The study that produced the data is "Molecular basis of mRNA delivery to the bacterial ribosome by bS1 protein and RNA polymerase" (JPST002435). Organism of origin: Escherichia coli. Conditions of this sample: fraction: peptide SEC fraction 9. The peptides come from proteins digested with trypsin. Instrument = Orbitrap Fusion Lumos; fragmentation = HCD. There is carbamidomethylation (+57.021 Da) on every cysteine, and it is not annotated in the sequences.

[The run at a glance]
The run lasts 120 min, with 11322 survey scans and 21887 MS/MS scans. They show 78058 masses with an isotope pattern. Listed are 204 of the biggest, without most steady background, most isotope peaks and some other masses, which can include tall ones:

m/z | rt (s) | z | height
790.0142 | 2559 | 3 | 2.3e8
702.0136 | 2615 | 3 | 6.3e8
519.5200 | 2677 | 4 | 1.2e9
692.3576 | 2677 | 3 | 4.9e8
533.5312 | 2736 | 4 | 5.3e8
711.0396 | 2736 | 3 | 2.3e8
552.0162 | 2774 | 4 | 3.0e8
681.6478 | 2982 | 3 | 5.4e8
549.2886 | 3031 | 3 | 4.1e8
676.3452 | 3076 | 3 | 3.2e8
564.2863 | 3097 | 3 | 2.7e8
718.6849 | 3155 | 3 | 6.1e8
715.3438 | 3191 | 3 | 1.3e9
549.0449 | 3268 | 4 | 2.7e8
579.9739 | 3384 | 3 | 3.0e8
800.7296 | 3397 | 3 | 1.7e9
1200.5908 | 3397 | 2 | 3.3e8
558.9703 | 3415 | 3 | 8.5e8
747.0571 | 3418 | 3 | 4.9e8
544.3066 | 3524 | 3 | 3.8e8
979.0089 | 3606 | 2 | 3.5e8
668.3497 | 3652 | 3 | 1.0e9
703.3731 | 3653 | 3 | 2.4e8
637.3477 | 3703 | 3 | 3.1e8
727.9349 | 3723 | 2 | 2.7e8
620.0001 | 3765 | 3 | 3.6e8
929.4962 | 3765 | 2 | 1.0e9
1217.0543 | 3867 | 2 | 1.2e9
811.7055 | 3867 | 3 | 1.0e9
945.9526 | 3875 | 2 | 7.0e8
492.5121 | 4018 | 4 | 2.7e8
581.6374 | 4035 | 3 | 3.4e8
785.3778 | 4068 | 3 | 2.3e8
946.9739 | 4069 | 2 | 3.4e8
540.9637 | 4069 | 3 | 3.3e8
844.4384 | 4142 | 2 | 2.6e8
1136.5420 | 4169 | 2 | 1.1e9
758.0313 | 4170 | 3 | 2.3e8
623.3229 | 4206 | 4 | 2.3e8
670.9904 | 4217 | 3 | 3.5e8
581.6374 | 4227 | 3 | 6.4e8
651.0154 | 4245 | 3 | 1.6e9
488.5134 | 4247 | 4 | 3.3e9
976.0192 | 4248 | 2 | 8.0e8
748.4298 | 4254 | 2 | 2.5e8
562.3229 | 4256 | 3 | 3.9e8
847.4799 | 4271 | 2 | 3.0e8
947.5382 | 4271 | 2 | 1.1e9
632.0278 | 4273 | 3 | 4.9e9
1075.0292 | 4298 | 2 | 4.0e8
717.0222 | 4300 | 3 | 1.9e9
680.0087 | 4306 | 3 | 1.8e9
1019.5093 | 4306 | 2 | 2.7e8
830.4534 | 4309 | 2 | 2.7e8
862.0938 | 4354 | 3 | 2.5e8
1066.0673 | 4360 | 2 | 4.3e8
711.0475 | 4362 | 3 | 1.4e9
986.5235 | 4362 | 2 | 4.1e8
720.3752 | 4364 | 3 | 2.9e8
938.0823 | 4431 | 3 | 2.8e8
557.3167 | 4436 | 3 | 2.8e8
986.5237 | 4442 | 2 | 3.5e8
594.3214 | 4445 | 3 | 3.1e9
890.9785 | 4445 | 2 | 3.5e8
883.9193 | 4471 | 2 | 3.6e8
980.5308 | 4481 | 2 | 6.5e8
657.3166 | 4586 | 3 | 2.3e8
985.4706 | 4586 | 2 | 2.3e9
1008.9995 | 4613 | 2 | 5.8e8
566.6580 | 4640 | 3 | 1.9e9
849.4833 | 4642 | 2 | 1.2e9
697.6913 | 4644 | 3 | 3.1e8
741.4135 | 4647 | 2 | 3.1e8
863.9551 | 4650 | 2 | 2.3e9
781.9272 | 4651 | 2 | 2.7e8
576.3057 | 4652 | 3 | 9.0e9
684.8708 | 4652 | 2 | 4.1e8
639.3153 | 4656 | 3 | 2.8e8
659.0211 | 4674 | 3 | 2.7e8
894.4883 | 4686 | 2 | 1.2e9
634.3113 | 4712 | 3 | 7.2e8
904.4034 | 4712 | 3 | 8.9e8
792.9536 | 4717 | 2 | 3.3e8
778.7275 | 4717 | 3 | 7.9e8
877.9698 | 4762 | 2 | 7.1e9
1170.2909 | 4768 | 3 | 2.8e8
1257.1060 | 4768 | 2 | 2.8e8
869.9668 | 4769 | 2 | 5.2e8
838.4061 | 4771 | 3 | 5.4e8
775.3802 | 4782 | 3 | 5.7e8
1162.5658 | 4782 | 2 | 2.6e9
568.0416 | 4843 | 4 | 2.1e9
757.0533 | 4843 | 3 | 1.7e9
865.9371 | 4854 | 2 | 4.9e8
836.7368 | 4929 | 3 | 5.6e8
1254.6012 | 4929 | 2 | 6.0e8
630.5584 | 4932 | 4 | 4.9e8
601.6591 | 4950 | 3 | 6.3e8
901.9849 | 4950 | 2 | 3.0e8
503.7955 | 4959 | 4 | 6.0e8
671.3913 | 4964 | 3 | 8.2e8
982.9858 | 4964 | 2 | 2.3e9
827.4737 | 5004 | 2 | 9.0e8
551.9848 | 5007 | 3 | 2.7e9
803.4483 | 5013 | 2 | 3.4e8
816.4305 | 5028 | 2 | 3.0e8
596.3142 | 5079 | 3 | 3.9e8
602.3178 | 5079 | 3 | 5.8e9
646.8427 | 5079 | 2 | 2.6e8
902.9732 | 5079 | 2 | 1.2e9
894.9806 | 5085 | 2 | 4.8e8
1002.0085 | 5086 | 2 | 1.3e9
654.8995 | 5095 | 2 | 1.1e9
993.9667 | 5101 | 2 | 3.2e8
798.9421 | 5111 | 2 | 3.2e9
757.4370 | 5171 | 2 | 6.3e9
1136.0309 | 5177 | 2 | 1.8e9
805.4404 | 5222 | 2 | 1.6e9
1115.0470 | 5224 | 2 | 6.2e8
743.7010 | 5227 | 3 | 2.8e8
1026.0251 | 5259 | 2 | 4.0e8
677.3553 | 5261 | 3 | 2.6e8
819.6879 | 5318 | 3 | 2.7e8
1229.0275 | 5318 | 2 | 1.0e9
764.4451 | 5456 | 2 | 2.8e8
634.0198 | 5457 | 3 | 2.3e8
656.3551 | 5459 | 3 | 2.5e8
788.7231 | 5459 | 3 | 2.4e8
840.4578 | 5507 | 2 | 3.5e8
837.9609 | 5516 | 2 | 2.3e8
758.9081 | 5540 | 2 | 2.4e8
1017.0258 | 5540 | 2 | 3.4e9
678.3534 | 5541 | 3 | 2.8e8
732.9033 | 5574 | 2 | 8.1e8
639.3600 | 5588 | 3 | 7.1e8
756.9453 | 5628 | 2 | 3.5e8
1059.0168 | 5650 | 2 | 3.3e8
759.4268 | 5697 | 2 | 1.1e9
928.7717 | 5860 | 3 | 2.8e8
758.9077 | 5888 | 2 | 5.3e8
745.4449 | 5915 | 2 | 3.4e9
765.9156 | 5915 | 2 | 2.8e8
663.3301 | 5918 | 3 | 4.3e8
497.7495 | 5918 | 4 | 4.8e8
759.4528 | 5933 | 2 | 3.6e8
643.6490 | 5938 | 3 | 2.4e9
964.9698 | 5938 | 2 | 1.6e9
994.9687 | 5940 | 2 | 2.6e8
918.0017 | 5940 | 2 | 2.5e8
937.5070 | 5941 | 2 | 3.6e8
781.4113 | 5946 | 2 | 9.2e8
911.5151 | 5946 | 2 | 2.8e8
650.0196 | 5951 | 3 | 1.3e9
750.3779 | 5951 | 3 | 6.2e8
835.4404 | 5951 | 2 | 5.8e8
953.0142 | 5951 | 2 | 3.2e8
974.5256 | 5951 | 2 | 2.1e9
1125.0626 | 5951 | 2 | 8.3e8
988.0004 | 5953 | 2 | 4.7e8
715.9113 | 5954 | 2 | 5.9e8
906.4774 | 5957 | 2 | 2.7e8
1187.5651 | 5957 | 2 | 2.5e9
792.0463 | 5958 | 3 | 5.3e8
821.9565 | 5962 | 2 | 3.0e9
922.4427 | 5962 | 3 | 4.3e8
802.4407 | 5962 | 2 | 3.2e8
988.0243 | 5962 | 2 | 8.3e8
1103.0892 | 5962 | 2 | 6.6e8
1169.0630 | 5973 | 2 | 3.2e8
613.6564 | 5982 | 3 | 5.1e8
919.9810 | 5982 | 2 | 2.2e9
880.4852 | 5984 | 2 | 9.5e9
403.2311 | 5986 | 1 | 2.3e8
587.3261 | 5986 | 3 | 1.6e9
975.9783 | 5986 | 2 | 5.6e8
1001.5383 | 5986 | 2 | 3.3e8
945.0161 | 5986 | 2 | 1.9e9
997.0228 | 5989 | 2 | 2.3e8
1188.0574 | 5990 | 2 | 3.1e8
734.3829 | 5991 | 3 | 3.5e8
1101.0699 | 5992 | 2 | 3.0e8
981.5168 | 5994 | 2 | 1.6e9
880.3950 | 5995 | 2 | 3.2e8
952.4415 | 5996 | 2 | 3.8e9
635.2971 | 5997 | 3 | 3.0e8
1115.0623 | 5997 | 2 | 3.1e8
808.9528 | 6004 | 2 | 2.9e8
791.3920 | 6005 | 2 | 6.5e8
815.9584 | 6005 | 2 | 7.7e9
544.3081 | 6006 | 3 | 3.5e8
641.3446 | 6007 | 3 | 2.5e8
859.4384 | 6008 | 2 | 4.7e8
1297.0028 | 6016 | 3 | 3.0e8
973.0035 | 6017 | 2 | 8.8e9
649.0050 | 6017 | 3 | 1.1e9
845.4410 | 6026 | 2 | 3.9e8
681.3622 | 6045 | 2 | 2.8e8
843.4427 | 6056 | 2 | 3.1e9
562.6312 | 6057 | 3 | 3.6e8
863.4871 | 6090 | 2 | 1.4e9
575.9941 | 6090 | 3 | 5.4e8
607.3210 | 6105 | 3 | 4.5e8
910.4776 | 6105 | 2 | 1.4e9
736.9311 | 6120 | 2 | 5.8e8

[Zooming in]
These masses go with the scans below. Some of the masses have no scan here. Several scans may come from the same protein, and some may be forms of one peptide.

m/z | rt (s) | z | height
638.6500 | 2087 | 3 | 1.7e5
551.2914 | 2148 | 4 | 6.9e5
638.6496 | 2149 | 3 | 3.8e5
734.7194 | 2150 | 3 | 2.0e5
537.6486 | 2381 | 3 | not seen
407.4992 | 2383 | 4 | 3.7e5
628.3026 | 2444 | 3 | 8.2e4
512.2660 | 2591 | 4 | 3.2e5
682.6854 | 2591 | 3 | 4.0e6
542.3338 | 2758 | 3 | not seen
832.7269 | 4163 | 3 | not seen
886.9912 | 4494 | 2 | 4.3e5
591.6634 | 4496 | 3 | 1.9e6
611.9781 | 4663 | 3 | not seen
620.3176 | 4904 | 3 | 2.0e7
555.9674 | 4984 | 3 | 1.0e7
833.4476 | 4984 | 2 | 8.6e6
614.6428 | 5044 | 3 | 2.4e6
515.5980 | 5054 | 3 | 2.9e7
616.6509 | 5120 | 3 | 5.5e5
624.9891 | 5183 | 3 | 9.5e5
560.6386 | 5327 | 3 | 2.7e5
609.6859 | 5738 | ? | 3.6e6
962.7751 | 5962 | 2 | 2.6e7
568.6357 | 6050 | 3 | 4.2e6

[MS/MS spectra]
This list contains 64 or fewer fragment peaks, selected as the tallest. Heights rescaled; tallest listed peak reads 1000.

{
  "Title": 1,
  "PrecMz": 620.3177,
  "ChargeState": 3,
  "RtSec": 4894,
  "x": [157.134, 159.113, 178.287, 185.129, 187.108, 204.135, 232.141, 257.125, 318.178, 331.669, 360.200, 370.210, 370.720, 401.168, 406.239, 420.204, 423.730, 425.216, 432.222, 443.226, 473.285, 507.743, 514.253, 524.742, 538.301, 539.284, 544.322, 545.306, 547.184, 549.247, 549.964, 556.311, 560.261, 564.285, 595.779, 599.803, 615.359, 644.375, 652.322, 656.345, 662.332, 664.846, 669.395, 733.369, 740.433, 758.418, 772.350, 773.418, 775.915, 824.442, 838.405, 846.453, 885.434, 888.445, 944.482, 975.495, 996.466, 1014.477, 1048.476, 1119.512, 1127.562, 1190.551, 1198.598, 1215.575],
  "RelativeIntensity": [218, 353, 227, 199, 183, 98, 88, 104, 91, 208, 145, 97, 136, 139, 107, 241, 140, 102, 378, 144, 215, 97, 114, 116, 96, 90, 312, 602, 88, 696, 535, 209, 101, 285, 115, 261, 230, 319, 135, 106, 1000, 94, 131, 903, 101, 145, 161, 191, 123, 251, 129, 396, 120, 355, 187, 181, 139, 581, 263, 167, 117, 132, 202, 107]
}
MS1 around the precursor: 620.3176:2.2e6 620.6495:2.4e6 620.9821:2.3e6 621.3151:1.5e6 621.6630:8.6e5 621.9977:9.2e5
Matched peaks: a2 = 159.113, b2 = 187.108, y2 = 204.135, int(ANA) = 257.125, y3 = 318.178, int(ANAI) = 370.210, b5-H2O = 425.216, y4 = 432.222, b5 = 443.226, y9++ = 524.742, b6-H2O = 538.301, b6-NH3 = 539.284, y5 = 545.306, b6 = 556.311, y10++ = 560.261, y11++ = 595.779, y6 = 644.375, y12++ = 652.322, b7 = 669.395, b8 = 740.433, y7 = 773.418, y8 = 888.445, y9 = 1048.476, y10 = 1119.512, y11 = 1190.551, b12 = 1215.575
Top hit: SVANAIIAACDEVLNNGK
Chance of being right: 99%
Lower-ranked matches: none in contention
From: Aspartate ammonia-lyase (aspA, Q8XDS0)

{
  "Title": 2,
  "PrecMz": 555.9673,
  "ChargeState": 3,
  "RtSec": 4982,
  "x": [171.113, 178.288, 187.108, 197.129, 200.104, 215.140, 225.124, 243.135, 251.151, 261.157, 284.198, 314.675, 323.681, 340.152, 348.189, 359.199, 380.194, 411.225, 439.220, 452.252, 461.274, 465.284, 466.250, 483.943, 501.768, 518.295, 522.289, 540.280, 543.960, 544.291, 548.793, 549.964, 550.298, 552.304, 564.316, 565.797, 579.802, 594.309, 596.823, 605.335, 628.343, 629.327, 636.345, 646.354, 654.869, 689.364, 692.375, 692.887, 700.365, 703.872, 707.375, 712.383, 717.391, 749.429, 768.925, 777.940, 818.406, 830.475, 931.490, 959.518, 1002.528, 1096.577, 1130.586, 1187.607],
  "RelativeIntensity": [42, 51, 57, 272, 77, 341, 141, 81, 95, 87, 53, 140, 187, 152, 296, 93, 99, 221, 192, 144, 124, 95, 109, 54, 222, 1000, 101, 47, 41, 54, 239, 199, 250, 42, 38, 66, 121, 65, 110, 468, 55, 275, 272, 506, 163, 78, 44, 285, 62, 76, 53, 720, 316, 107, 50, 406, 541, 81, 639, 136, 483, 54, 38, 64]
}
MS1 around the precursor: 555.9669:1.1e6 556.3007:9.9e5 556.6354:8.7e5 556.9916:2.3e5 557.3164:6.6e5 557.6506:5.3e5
Matched peaks: int(GL) = 171.113, int(AQ) = 200.104, a2 = 215.140, b2-H2O = 225.124, b2 = 243.135, int(LH) = 251.151, y2 = 261.157, y6-H2O++ = 314.675, y6++ = 323.681, b3-H2O = 340.152, y3 = 348.189, y7++ = 359.199, int(LHE) = 380.194, b4-H2O = 439.220, y4 = 461.274, b8-H2O++ = 466.250, b9-H2O++ = 501.768, y5 = 518.295, y10-NH3++ = 540.280, y10++ = 548.793, precursor-H2O+++ = 549.964, precursor-H2O+++ 13C = 550.298, b5-H2O = 552.304, b10-H2O++ = 565.797, b11-H2O++ = 594.309, y11-NH3++ = 596.823, y11++ = 605.335, y6-H2O = 628.343, y6-NH3 = 629.327, y6 = 646.354, y12++ = 654.869, b6-H2O = 689.364, y7-NH3 = 700.365, y13-NH3++ = 703.872, b6 = 707.375, y13++ = 712.383, y7 = 717.391, y14++ = 768.925, b7-H2O = 818.406, y8 = 830.475, b8-H2O = 931.490, y9 = 959.518, b9-H2O = 1002.528, y10 = 1096.577, b10-H2O = 1130.586, b11-H2O = 1187.607
Top hit: ELDVLHELAQGLSNK
Chance of being right: 99%
Lower-ranked matches: none in contention
From: Nitrate/nitrite response regulator protein NarP (narP, P31802)

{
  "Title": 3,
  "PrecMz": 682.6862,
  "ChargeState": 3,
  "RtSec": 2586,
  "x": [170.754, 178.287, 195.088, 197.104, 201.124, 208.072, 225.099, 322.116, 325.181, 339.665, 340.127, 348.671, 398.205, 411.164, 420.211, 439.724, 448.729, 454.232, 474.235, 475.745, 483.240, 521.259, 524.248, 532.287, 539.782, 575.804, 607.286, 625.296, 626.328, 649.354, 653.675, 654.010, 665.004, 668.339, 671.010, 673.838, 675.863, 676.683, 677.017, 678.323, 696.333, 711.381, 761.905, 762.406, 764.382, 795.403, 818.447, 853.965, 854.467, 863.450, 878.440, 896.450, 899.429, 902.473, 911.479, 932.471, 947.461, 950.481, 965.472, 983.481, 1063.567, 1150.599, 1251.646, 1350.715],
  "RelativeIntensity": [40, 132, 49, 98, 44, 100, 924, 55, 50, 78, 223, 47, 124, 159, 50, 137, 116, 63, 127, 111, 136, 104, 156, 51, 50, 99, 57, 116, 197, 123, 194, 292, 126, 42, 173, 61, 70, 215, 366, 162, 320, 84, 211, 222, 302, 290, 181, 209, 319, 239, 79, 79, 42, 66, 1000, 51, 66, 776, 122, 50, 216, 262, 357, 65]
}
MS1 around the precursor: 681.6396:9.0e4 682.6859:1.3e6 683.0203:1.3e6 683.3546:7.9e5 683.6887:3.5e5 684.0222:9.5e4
Matched peaks: a2 = 197.104, int(VT) = 201.124, b2 = 225.099, b3-H2O = 322.116, y6++ = 325.181, b7-H2O++ = 339.665, b3 = 340.127, b7++ = 348.671, b8++ = 398.205, b4 = 411.164, y4 = 420.211, b9-H2O++ = 439.724, b9++ = 448.729, y9++ = 475.745, b10-H2O++ = 483.240, y5 = 521.259, b5 = 524.248, y10++ = 532.287, b11-H2O++ = 539.782, y11++ = 575.804, b6-H2O = 607.286, b6 = 625.296, y12++ = 626.328, y6 = 649.354, y19+++ = 653.675, y19+++ 13C = 654.010, a7 = 668.339, y13++ = 675.863, precursor-H2O+++ = 676.683, precursor-NH3+++ = 677.017, b7-H2O = 678.323, b7 = 696.333, y14++ = 711.381, y15++ = 761.905, y15++ 13C = 762.406, y7 = 764.382, b8 = 795.403, y16++ = 818.447, y17++ = 853.965, y17++ 13C = 854.467, y8 = 863.450, b9-H2O = 878.440, b9 = 896.450, y18-H2O++ = 902.473, y18++ = 911.479, y9-H2O = 932.471, y9 = 950.481, b10-H2O = 965.472, b10 = 983.481, y10 = 1063.567, y11 = 1150.599, y12 = 1251.646, y13 = 1350.715
Top hit: SHDALTAVTSLSVDKTSGEK
Chance of being right: 99%
Lower-ranked matches: none in contention
From: Large ribosomal subunit protein bL32 (rpmF, P0A7N5)

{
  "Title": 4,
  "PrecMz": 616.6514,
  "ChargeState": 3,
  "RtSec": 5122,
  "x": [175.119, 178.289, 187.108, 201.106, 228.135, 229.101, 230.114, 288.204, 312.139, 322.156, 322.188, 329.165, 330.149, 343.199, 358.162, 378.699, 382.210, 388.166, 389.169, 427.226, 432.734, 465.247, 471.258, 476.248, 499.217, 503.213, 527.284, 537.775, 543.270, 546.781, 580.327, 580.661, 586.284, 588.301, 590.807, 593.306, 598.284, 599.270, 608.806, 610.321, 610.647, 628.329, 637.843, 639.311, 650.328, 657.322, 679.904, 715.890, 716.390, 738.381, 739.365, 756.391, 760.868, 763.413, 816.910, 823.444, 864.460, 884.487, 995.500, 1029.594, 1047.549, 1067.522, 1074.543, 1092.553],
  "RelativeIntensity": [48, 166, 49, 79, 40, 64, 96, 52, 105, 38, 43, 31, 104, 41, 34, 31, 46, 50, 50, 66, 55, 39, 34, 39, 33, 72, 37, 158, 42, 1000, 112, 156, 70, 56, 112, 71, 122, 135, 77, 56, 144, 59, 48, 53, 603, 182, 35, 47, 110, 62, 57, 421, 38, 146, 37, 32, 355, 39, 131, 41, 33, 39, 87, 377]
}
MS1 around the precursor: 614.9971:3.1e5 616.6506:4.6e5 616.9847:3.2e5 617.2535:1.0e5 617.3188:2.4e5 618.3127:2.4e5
Matched peaks: y1 = 175.119, int(PM-CO) = 201.106, int(PM) = 229.101, b2 = 230.114, int(PMT-H2O) = 312.139, y2 = 322.188, int(PMT) = 330.149, b3 = 343.199, y6++ = 382.210, y7++ = 432.734, y3 = 465.247, b4 = 471.258, y9-H2O++ = 537.775, y9++ = 546.781, b5 = 586.284, y4 = 593.306, precursor-H2O+++ = 610.647, b6-H2O = 639.311, y5 = 650.328, b6 = 657.322, b7-H2O = 738.381, b7-NH3 = 739.365, b7 = 756.391, y6 = 763.413, y7 = 864.460, y8 = 995.500, b10-H2O = 1067.522, y9-H2O = 1074.543, y9 = 1092.553
Top hit: TQLQDAVPMTLGQE(me)FR
Chance of being right: 90%
Lower-ranked matches: none in contention
From: Aspartate ammonia-lyase (aspA, Q8XDS0)

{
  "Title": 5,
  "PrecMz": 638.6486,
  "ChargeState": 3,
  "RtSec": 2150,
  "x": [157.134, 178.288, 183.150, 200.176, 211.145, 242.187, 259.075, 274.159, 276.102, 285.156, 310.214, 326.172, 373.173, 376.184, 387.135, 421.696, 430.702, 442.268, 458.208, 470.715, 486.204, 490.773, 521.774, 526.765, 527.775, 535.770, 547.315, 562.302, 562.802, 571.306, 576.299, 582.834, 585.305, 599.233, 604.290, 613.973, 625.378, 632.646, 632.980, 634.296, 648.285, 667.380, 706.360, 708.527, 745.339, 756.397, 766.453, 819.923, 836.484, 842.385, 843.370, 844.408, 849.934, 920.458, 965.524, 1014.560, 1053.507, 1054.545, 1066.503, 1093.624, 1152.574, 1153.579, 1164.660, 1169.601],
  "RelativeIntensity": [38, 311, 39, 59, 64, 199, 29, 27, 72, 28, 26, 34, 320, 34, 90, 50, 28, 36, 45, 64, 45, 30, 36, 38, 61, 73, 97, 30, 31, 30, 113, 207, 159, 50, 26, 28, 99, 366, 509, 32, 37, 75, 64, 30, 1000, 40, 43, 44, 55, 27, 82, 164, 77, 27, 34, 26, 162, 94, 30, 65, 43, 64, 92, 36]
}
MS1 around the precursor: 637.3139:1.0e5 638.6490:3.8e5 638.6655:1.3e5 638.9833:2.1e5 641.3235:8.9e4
Matched peaks: int(PL-CO) = 183.150, int(PL) = 211.145, b2-NH3 = 259.075, b2 = 276.102, int(QVG) = 285.156, int(PLV) = 310.214, int(DPL) = 326.172, y6++ = 373.173, y3 = 376.184, b3-NH3 = 387.135, b8-H2O++ = 421.696, b8++ = 430.702, b9-NH3++ = 470.715, b4-NH3 = 486.204, b10-H2O++ = 526.765, y9++ = 527.775, b10++ = 535.770, b11-H2O++ = 576.299, b11++ = 585.305, int(PEE(me)ND) = 599.233, precursor-H2O+++ = 632.646, precursor-NH3+++ = 632.980, y5 = 648.285, y13++ = 706.360, y6 = 745.339, y15++ = 819.923, b8-H2O = 842.385, b8-NH3 = 843.370, y7 = 844.408, b10-NH3 = 1053.507, y9 = 1054.545, b11-NH3 = 1152.574, b11 = 1169.601
Top hit: QM(ox)QVGGKDPLVPEE(me)NDK
Chance of being right: 20%
Lower-ranked matches: QM(ox)QVGGKDPLVPE(me)ENDK (prob. 20%)
From: DNA-directed RNA polymerase subunit omega (rpoZ, P0A802), if the peptide is right

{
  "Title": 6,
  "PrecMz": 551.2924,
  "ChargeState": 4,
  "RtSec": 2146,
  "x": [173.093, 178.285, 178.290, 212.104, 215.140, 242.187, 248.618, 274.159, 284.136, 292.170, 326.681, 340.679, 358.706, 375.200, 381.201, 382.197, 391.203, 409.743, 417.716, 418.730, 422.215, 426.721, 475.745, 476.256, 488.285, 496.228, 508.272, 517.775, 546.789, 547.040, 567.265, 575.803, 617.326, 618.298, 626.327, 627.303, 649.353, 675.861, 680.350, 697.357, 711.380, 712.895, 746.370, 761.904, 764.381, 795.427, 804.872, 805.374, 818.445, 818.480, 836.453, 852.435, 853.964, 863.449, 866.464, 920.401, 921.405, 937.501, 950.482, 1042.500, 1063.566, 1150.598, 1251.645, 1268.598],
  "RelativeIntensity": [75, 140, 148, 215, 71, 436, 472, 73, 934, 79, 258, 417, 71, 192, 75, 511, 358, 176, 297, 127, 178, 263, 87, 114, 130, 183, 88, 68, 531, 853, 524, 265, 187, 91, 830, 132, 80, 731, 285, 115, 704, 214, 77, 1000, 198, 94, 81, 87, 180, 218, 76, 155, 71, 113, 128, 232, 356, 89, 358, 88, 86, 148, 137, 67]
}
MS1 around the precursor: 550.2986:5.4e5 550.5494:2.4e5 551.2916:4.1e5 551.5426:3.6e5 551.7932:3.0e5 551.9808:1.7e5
Against scan 3, this peptide measures about 156.10 Da heavier. Recurring here: scan 3's y11++, y12, y12++, y13++, y14++, y15++, y16++ and y17++. Shifted by that mass: that scan's b2 to 381.201 (b3 here), b3 to 496.228 (b4 here), b4 to 567.265 (b5 here), b5 to 680.350 (b6 here), b7 to 852.435 (b8 here).
Matched peaks: int(TA) = 173.093, int(LT) = 215.140, b4++ = 248.618, b5++ = 284.136, b6++ = 340.679, b3 = 381.201, b7-H2O++ = 382.197, b7++ = 391.203, b8-H2O++ = 417.716, b8++ = 426.721, y9++ = 475.745, b9++ = 476.256, b4 = 496.228, y15+++ = 508.272, b10-H2O++ = 517.775, precursor-H2O++++ = 546.789, precursor-NH3++++ = 547.040, b5 = 567.265, y11++ = 575.803, y12-H2O++ = 617.326, y12++ = 626.327, y6 = 649.353, y13++ = 675.861, b6 = 680.350, y14++ = 711.380, y7-H2O = 746.370, y15++ = 761.904, y7 = 764.381, y16++ = 818.445, b8 = 852.435, y17++ = 853.964, y8 = 863.449, y9 = 950.482, y10 = 1063.566, y11 = 1150.598, y12 = 1251.645
Top hit: RSHDALTAVTSLSVDKTSGEK
Chance of being right: 99%
Lower-ranked matches: none in contention
From: Large ribosomal subunit protein bL32 (rpmF, P0A7N5)

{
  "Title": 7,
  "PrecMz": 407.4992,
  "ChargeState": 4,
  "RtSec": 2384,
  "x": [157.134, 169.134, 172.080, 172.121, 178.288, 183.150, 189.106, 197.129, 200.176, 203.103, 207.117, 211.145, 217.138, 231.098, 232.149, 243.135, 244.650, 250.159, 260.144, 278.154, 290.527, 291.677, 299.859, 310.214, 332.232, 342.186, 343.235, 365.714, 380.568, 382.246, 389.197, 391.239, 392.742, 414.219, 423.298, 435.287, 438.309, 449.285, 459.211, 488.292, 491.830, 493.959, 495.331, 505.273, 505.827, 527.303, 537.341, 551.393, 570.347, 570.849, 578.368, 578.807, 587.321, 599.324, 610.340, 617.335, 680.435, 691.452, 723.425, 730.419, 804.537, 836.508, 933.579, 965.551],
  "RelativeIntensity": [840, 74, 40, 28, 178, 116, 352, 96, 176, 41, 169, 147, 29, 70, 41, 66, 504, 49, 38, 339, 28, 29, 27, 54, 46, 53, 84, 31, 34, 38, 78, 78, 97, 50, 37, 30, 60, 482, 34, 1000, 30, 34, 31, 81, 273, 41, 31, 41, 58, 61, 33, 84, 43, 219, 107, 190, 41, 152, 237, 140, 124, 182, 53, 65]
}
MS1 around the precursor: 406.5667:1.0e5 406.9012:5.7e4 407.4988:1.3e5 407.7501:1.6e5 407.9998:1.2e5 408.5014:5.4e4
Matched peaks: no ion series assigned
Top hit: not identified

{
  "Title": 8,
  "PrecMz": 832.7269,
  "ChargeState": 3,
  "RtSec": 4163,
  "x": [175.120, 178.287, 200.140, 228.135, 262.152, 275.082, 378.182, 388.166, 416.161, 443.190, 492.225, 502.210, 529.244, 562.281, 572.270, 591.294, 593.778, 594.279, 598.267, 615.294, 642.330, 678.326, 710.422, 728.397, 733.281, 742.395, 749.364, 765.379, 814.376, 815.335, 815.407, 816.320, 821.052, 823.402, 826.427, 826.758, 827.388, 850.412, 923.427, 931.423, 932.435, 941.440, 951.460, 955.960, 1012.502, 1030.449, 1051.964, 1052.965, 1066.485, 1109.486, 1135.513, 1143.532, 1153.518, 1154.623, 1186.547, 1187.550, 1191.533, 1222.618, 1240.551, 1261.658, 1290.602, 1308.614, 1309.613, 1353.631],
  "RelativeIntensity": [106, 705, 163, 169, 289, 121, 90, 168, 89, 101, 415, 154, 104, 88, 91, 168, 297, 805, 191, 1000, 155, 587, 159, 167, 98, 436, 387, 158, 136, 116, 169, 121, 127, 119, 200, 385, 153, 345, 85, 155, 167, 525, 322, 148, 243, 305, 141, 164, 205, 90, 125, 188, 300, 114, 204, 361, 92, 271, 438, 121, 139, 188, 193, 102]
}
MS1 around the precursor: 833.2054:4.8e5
Matched peaks: a2 = 200.140, b2 = 228.135, int(CN) = 275.082, y3 = 378.182, b3 = 388.166, int(PCSA) = 416.161, y4 = 492.225, b4 = 502.210, int(PCSAL) = 529.244, y5 = 591.294, b5-NH3 = 598.267, b5 = 615.294, int(PCSALL) = 642.330, y6 = 678.326, y7 = 749.364, y8 = 850.412, y18-H2O++ = 932.435, y18++ = 941.440, y9 = 951.460, b9 = 1030.449, y10 = 1066.485, y11-H2O = 1135.513, b10 = 1143.532, y11 = 1153.518, y12 = 1240.551, y13 = 1353.631
Top hit: NLCNIPCSALLSSDTTASVNCAK
Chance of being right: 75%
Lower-ranked matches: none in contention

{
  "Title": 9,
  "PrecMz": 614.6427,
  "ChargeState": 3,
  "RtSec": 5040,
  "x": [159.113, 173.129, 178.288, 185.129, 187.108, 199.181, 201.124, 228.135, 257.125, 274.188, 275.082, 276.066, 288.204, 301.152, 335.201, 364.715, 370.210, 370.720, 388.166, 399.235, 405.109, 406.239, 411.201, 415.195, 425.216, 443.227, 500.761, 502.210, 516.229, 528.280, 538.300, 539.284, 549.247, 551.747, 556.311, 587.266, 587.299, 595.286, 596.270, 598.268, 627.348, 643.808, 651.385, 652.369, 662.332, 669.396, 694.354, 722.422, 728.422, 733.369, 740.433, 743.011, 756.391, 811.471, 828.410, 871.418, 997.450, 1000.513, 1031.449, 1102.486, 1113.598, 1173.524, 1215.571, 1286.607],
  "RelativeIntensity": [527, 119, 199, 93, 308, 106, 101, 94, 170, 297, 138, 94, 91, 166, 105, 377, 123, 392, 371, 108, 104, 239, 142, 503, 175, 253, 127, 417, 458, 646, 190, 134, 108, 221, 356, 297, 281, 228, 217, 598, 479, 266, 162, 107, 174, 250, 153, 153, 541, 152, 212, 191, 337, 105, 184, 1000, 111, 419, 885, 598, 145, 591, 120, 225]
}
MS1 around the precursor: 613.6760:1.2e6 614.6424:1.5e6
Relative to scan 1, this peptide measures about 17.02 Da lighter. Recurring here: that scan's b2, b5, b6, b7, b8 and b12. Moved by the same mass: scan 1's y3 to 301.152, y4 to 415.195, y5 to 528.280, y6 to 627.348, y7 to 756.391.
Matched peaks: a2 = 159.113, int(AI) = 185.129, b2 = 187.108, int(LN) = 228.135, int(ANA) = 257.125, int(CD) = 276.066, y3 = 301.152, int(ANAI) = 370.210, int(CDE) = 405.109, y4 = 415.195, b5-H2O = 425.216, b5 = 443.227, y9++ = 516.229, y5 = 528.280, b6-H2O = 538.300, b6-NH3 = 539.284, y10++ = 551.747, b6 = 556.311, y11++ = 587.266, y6 = 627.348, y12++ = 643.808, b7-H2O = 651.385, b7-NH3 = 652.369, b7 = 669.396, b8-H2O = 722.422, b8 = 740.433, y7 = 756.391, b9 = 811.471, y16++ = 828.410, y8 = 871.418, y9 = 1031.449, y10 = 1102.486, y11 = 1173.524, b12 = 1215.571, y12 = 1286.607
Top hit: SVANAIIAACDEVLNN(-nh3)GK
Chance of being right: 55%
Lower-ranked matches: SVANAIIAACDEVLN(-nh3)NGK (prob. 15%)
From: Aspartate ammonia-lyase (aspA, Q8XDS0), if the peptide is right

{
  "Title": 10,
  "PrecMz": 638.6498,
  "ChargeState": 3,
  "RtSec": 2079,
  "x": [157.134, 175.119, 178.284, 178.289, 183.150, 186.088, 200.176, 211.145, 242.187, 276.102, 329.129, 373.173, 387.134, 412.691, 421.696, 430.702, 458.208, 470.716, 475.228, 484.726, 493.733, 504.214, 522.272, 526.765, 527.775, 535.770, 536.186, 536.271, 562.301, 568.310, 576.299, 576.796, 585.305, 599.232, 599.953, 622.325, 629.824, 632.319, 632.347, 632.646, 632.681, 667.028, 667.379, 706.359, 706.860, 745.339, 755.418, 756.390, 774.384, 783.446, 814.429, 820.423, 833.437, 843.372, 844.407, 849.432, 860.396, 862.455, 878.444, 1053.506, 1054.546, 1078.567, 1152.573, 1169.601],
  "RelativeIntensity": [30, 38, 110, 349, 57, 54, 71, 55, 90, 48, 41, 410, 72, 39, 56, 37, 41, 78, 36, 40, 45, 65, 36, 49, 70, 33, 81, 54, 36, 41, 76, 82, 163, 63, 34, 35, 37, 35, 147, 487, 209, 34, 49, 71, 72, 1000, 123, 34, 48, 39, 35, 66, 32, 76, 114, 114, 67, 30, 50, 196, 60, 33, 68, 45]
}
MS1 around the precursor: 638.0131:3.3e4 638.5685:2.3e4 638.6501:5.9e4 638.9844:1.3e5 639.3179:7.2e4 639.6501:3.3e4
Matched peaks: int(PL-CO) = 183.150, int(PL) = 211.145, b2 = 276.102, y6++ = 373.173, b3-NH3 = 387.134, b8-H2O++ = 421.696, b8++ = 430.702, b9-NH3++ = 470.716, b10-H2O++ = 526.765, y9++ = 527.775, b10++ = 535.770, b11-H2O++ = 576.299, b11-NH3++ = 576.796, b11++ = 585.305, int(PE(me)END) = 599.232, precursor-H2O+++ = 632.646, y13++ = 706.359, y13++ 13C = 706.860, y6 = 745.339, b8-NH3 = 843.372, y7 = 844.407, b8 = 860.396, b10-NH3 = 1053.506, y9 = 1054.546, b11-NH3 = 1152.573, b11 = 1169.601
Top hit: QM(ox)QVGGKDPLVPE(me)ENDK
Chance of being right: 15%
Lower-ranked matches: QM(ox)QVGGKDPLVPEE(me)NDK (prob. 15%); QM(ox)QVGGKDPLVPEEND(me)K (prob. 5%)
From: DNA-directed RNA polymerase subunit omega (rpoZ, P0A802), if the peptide is right

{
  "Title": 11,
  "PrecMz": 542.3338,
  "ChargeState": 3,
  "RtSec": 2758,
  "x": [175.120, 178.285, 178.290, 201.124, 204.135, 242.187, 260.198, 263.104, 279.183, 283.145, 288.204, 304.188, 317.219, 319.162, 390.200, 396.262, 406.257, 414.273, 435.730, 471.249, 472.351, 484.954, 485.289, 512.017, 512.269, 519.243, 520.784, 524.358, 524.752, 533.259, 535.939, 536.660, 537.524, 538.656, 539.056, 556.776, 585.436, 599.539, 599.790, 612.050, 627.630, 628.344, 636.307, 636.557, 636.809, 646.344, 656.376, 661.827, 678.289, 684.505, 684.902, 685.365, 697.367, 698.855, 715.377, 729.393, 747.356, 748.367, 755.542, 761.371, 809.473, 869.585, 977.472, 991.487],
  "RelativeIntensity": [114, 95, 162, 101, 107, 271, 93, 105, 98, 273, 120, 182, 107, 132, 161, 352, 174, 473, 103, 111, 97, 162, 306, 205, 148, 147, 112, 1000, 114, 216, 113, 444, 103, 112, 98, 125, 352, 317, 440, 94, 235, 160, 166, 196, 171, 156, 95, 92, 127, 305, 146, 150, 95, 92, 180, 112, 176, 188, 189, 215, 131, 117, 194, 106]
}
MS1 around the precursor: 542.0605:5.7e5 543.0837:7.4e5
Matched peaks: y2-H2O = 242.187, y2 = 260.198, b7++ = 435.730, b8++ = 471.249, y4 = 472.351, b9-NH3++ = 512.269, b9++ = 520.784, precursor-NH3+++ = 536.660, y5 = 585.436, y6 = 684.505, y12++ = 684.902, y7 = 755.542, y8 = 869.585
Top hit: KKPICENAVLLVIK
Chance of being right: 99%
Lower-ranked matches: none in contention
From: Prophage integrase IntS (intS, P37326)

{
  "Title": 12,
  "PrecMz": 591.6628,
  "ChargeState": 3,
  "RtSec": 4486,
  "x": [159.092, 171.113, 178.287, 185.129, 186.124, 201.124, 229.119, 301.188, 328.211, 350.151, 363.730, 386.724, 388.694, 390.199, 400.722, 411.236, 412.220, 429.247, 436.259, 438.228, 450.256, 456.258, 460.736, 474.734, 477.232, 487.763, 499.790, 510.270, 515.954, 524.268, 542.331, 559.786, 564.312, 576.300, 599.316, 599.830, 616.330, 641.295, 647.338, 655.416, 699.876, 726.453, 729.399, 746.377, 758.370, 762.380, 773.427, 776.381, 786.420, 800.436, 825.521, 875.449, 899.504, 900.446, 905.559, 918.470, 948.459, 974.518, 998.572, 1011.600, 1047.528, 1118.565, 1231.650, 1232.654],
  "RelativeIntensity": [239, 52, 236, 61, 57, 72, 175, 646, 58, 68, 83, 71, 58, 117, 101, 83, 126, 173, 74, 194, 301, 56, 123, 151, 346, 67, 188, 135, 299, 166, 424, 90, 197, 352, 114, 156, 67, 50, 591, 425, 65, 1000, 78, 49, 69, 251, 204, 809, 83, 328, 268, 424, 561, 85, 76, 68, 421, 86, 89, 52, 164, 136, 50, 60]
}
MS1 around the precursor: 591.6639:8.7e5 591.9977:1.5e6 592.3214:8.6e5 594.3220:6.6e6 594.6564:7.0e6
Matched peaks: immonium W = 159.092, int(VA) = 171.113, int(AL) = 185.129, b2 = 186.124, y3 = 301.188, y6++ = 328.211, int(YW) = 350.151, y7++ = 363.730, y4-H2O = 411.236, y4-NH3 = 412.220, y4 = 429.247, b5 = 456.258, b8++ = 474.734, b9++ = 524.268, y5 = 542.331, b10++ = 559.786, b6 = 599.316, b11++ = 616.330, y6 = 655.416, y7 = 726.453, b7 = 762.380, y8 = 825.521, b8 = 948.459, y9 = 1011.600, b9 = 1047.528, b10 = 1118.565, b11 = 1231.650, b11 13C = 1232.654
Top hit: GKGNVE(me)YWVALIQPGK
Chance of being right: 90%
Lower-ranked matches: none in contention
From: Large ribosomal subunit protein uL16 (rplP, P0ADY9)

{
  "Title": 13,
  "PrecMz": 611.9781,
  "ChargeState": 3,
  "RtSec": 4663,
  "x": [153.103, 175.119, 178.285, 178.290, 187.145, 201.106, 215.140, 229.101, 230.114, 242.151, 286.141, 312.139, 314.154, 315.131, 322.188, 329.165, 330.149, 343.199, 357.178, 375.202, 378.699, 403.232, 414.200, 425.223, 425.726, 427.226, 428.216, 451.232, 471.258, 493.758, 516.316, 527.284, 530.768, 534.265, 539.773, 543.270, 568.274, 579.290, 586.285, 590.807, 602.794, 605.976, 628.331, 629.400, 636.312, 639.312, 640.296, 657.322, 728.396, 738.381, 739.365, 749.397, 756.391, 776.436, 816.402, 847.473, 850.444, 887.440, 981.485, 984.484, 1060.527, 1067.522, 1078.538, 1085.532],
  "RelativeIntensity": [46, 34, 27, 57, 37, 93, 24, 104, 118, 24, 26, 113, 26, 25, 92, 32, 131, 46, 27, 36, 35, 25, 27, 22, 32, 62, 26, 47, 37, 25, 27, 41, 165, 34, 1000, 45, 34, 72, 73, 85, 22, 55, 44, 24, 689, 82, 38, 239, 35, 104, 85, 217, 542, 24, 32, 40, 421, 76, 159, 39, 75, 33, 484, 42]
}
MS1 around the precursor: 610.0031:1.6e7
Relative to scan 4, the neutral mass is about 14.02 Da lighter. Recurring here: scan 4's b2, b3, b4, b5, b6, b7, y1 and y2. Shifted by that mass, divided by the ion's charge: that scan's y3 to 451.232, y4 to 579.290, y5 to 636.312, y6 to 749.397, y6++ to 375.202.
Matched peaks: y1 = 175.119, int(TL-CO) = 187.145, int(PM-CO) = 201.106, int(TL) = 215.140, int(PM) = 229.101, b2 = 230.114, int(QL) = 242.151, int(DAV) = 286.141, int(PMT-H2O) = 312.139, int(QDA) = 315.131, y2 = 322.188, int(PMT) = 330.149, b3 = 343.199, int(LQD) = 357.178, y6++ = 375.202, int(QDAV) = 414.200, y7++ = 425.726, int(LQDA) = 428.216, y3 = 451.232, b4 = 471.258, y9-H2O++ = 530.768, y9++ = 539.773, b5-H2O = 568.274, y4 = 579.290, b5 = 586.285, precursor-H2O+++ = 605.976, y5 = 636.312, b6-H2O = 639.312, b6-NH3 = 640.296, b6 = 657.322, a7 = 728.396, b7-H2O = 738.381, b7-NH3 = 739.365, y6 = 749.397, b7 = 756.391, y7 = 850.444, y8 = 981.485, b9 = 984.484, y9-H2O = 1060.527, b10-H2O = 1067.522, y9 = 1078.538, b10 = 1085.532
Top hit: TQLQDAVPMTLGQEFR
Chance of being right: 99%
Lower-ranked matches: none in contention
From: Aspartate ammonia-lyase (aspA, Q8XDS0)

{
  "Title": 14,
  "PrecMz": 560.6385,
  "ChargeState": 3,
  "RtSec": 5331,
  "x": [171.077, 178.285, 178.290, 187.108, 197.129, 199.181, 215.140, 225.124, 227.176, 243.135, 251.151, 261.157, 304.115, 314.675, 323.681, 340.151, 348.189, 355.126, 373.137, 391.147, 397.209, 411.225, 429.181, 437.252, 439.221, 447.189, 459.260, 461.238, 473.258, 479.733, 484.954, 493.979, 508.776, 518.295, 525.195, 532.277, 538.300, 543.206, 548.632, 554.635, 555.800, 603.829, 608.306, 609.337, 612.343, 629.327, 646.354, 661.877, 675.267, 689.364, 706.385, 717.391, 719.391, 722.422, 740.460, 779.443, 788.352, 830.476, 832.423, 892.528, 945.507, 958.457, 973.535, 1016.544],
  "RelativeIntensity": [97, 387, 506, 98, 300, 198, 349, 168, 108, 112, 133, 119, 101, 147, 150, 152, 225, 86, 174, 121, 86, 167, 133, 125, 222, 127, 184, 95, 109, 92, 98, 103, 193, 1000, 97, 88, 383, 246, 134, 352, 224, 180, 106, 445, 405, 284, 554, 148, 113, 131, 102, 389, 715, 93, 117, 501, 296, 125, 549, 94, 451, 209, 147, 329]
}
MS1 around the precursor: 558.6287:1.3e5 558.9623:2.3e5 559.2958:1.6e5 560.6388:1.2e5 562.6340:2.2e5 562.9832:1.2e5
Relative to scan 2, the neutral mass is about 14.01 Da heavier. The peaks in common include that scan's b2, y2, y3, y5, y6, y6++, y7 and y8. Moved by the same mass, divided by the ion's charge: scan 2's y9 to 973.535, y10++ to 555.800, y11++ to 612.343, y12++ to 661.877, y13++ to 719.391.
Matched peaks: a2 = 215.140, b2-H2O = 225.124, b2 = 243.135, int(LH) = 251.151, y2 = 261.157, y6-H2O++ = 314.675, y6++ = 323.681, b3-H2O = 340.151, y3 = 348.189, b4-H2O = 439.221, b8-H2O++ = 473.258, b9-H2O++ = 508.776, y5 = 518.295, precursor-H2O+++ = 554.635, y10++ = 555.800, y11-NH3++ = 603.829, y11++ = 612.343, y6-NH3 = 629.327, y6 = 646.354, y12++ = 661.877, b6-H2O = 689.364, y7 = 717.391, y13++ = 719.391, y8 = 830.476, b7-H2O = 832.423, b8-H2O = 945.507, y9 = 973.535, b9-H2O = 1016.544
Top hit: ELDVLHE(me)LAQGLSNK
Chance of being right: 90%
Lower-ranked matches: none in contention
From: Nitrate/nitrite response regulator protein NarP (narP, P31802)

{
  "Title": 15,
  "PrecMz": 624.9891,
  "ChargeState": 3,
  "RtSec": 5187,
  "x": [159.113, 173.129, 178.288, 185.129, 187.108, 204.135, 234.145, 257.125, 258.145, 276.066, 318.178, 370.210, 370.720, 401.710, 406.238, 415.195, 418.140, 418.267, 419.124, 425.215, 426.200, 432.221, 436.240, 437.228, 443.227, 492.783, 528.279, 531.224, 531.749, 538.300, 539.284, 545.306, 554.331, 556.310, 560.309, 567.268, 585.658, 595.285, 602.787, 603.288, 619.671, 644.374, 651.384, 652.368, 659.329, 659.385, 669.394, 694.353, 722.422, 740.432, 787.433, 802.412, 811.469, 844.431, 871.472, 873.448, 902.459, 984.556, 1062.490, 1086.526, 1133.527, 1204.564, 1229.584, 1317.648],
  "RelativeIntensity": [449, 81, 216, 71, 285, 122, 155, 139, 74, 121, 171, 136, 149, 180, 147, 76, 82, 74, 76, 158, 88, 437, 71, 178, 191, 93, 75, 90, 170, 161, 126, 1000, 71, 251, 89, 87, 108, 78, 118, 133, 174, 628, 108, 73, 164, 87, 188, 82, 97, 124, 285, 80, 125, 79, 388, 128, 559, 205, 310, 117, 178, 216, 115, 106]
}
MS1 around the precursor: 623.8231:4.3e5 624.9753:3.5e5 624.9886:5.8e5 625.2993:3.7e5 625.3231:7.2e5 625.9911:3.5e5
Against scan 1, this peptide measures about 14.01 Da heavier. Shared peaks include scan 1's b6, b7, b8, y2, y3, y4, y5 and y6. Shifted by that mass, divided by the ion's charge: that scan's b12 to 1229.584, y7 to 787.433, y8 to 902.459, y9 to 1062.490, y9++ to 531.749.
Matched peaks: a2 = 159.113, int(AI) = 185.129, b2 = 187.108, y2 = 204.135, int(ANA) = 257.125, b3 = 258.145, int(CD) = 276.066, y3 = 318.178, int(ANAI) = 370.210, y4-NH3 = 415.195, int(AACD) = 418.140, int(CDE(me)) = 419.124, b5-H2O = 425.215, b5-NH3 = 426.200, y4 = 432.221, b5 = 443.227, y5-NH3 = 528.279, y9++ = 531.749, b6-H2O = 538.300, b6-NH3 = 539.284, y5 = 545.306, b6 = 556.310, y10++ = 567.268, y11++ = 602.787, y11++ 13C = 603.288, y6 = 644.374, b7-H2O = 651.384, b7-NH3 = 652.368, y12++ = 659.329, b7 = 669.394, b8-H2O = 722.422, b8 = 740.432, y7 = 787.433, b9 = 811.469, y8 = 902.459, y9 = 1062.490, b11 = 1086.526, y10 = 1133.527, y11 = 1204.564, b12 = 1229.584, y12 = 1317.648
Top hit: SVANAIIAACDE(me)VLNNGK
Chance of being right: 90%
Lower-ranked matches: none in contention
From: Aspartate ammonia-lyase (aspA, Q8XDS0)

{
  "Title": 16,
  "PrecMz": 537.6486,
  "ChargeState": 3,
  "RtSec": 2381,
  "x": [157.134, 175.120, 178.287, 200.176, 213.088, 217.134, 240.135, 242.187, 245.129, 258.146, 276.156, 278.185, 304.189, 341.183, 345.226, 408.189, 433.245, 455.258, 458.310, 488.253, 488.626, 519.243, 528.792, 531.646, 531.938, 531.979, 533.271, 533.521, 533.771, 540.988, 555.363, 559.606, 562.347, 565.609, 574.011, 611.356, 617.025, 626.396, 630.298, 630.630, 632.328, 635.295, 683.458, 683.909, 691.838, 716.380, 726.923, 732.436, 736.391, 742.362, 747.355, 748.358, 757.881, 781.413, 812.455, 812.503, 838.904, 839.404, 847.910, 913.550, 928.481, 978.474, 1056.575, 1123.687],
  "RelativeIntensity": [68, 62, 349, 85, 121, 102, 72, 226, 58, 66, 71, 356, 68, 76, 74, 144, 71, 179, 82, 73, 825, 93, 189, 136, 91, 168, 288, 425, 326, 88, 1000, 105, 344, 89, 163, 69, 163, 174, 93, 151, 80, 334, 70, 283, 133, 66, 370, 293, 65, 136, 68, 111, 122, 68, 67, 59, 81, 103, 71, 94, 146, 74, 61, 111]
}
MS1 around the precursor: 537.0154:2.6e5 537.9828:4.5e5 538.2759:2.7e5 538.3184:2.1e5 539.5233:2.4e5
Matched peaks: y1 = 175.120, a2 = 217.134, b2 = 245.129, y5++ = 278.185, b6-NH3++ = 341.183, y3 = 345.226, y4 = 458.310, b4 = 488.253, y13+++ = 488.626, b9++ = 528.792, precursor-H2O+++ = 531.646, precursor-H2O+++ 13C = 531.979, y5 = 555.363, y10++ = 562.347, y11++ = 626.396, y6 = 683.458, y12++ = 683.909, y13++ = 732.436, y7 = 812.503, y8 = 913.550, b8 = 928.481, b9 = 1056.575, y10 = 1123.687
Top hit: FPDKPITEKPLAVR
Chance of being right: 99%
Lower-ranked matches: none in contention
From: Large ribosomal subunit protein uL16 (rplP, P0ADY9)

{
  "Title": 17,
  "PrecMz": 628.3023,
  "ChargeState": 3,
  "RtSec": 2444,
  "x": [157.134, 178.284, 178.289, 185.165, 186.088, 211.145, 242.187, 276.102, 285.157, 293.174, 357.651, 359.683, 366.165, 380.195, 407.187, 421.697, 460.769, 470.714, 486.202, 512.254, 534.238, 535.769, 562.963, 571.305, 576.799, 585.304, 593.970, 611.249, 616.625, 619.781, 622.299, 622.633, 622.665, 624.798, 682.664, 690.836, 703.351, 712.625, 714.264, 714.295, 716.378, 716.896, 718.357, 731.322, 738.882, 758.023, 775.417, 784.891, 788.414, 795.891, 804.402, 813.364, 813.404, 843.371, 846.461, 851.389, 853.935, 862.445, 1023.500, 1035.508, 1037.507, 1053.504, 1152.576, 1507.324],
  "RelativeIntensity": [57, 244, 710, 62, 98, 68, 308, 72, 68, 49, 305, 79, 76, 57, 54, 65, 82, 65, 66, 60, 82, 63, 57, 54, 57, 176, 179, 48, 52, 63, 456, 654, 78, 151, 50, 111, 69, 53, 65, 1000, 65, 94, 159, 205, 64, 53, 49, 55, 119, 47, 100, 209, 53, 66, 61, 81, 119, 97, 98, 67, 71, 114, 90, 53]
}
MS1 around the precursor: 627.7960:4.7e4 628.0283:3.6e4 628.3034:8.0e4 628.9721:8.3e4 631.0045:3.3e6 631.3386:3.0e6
Matched peaks: int(PL) = 211.145, int(M(ox)Q) = 276.102, int(QVG) = 285.157, y6-NH3++ = 357.651, y6++ = 366.165, y7-NH3++ = 407.187, b9++ = 470.714, b4 = 486.202, y9-NH3++ = 512.254, b11++ = 576.799, precursor-H2O+++ = 622.299, precursor-NH3+++ = 622.633, y13-NH3++ = 690.836, y6-NH3 = 714.295, y6 = 731.322, y15-NH3++ = 804.402, y7-NH3 = 813.364, b8 = 843.371, y9-NH3 = 1023.500, b10-H2O = 1035.508, b10 = 1053.504, b11 = 1152.576
Top hit: (pyro)-QM(ox)QVGGKDPLVPEENDK
Chance of being right: 90%
Lower-ranked matches: none in contention
From: DNA-directed RNA polymerase subunit omega (rpoZ, P0A802)

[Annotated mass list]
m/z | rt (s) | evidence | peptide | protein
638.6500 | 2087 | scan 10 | QM(ox)QVGGKDPLVPE(me)ENDK (only a guess) | rpoZ, if the peptide is right
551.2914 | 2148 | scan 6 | RSHDALTAVTSLSVDKTSGEK | rpmF
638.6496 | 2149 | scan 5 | QM(ox)QVGGKDPLVPEE(me)NDK (only a guess) | rpoZ, if the peptide is right
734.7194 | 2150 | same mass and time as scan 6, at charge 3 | RSHDALTAVTSLSVDKTSGEK | rpmF
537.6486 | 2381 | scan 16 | FPDKPITEKPLAVR | rplP
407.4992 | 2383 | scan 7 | unknown | -
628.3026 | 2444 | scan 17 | (pyro)-QM(ox)QVGGKDPLVPEENDK | rpoZ
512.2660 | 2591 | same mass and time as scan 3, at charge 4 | SHDALTAVTSLSVDKTSGEK | rpmF
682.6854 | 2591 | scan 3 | SHDALTAVTSLSVDKTSGEK | rpmF
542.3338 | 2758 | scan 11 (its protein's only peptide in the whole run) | KKPICENAVLLVIK | intS (rests on one peptide)
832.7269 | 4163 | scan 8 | NLCNIPCSALLSSDTTASVNCAK (uncertain) | -
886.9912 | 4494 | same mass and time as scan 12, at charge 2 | GKGNVE(me)YWVALIQPGK | rplP
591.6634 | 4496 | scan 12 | GKGNVE(me)YWVALIQPGK | rplP
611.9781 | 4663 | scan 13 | TQLQDAVPMTLGQEFR | aspA
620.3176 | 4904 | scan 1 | SVANAIIAACDEVLNNGK | aspA
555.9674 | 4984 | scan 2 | ELDVLHELAQGLSNK | narP
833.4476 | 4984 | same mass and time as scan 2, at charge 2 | ELDVLHELAQGLSNK | narP
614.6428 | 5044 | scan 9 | SVANAIIAACDEVLNN(-nh3)GK (uncertain) | aspA, if the peptide is right
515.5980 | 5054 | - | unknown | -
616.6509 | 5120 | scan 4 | TQLQDAVPMTLGQE(me)FR | aspA
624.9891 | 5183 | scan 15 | SVANAIIAACDE(me)VLNNGK | aspA
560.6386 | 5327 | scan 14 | ELDVLHE(me)LAQGLSNK | narP
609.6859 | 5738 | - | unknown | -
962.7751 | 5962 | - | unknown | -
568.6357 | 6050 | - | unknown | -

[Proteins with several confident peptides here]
- Scans 1, 4, 13 and 15: 2 peptides of Aspartate ammonia-lyase (aspA, Q8XDS0). These scans cover residues 71-88 and 190-205 of its 478 residues. Scan 9 may belong here too.
- Scans 3 and 6: 2 peptides of Large ribosomal subunit protein bL32 (rpmF, P0A7N5). These scans cover residues 17-37 of its 57 residues.
- Scans 12 and 16: 2 peptides of Large ribosomal subunit protein uL16 (rplP, P0ADY9). These scans cover residues 68-81 and 85-100 of its 136 residues.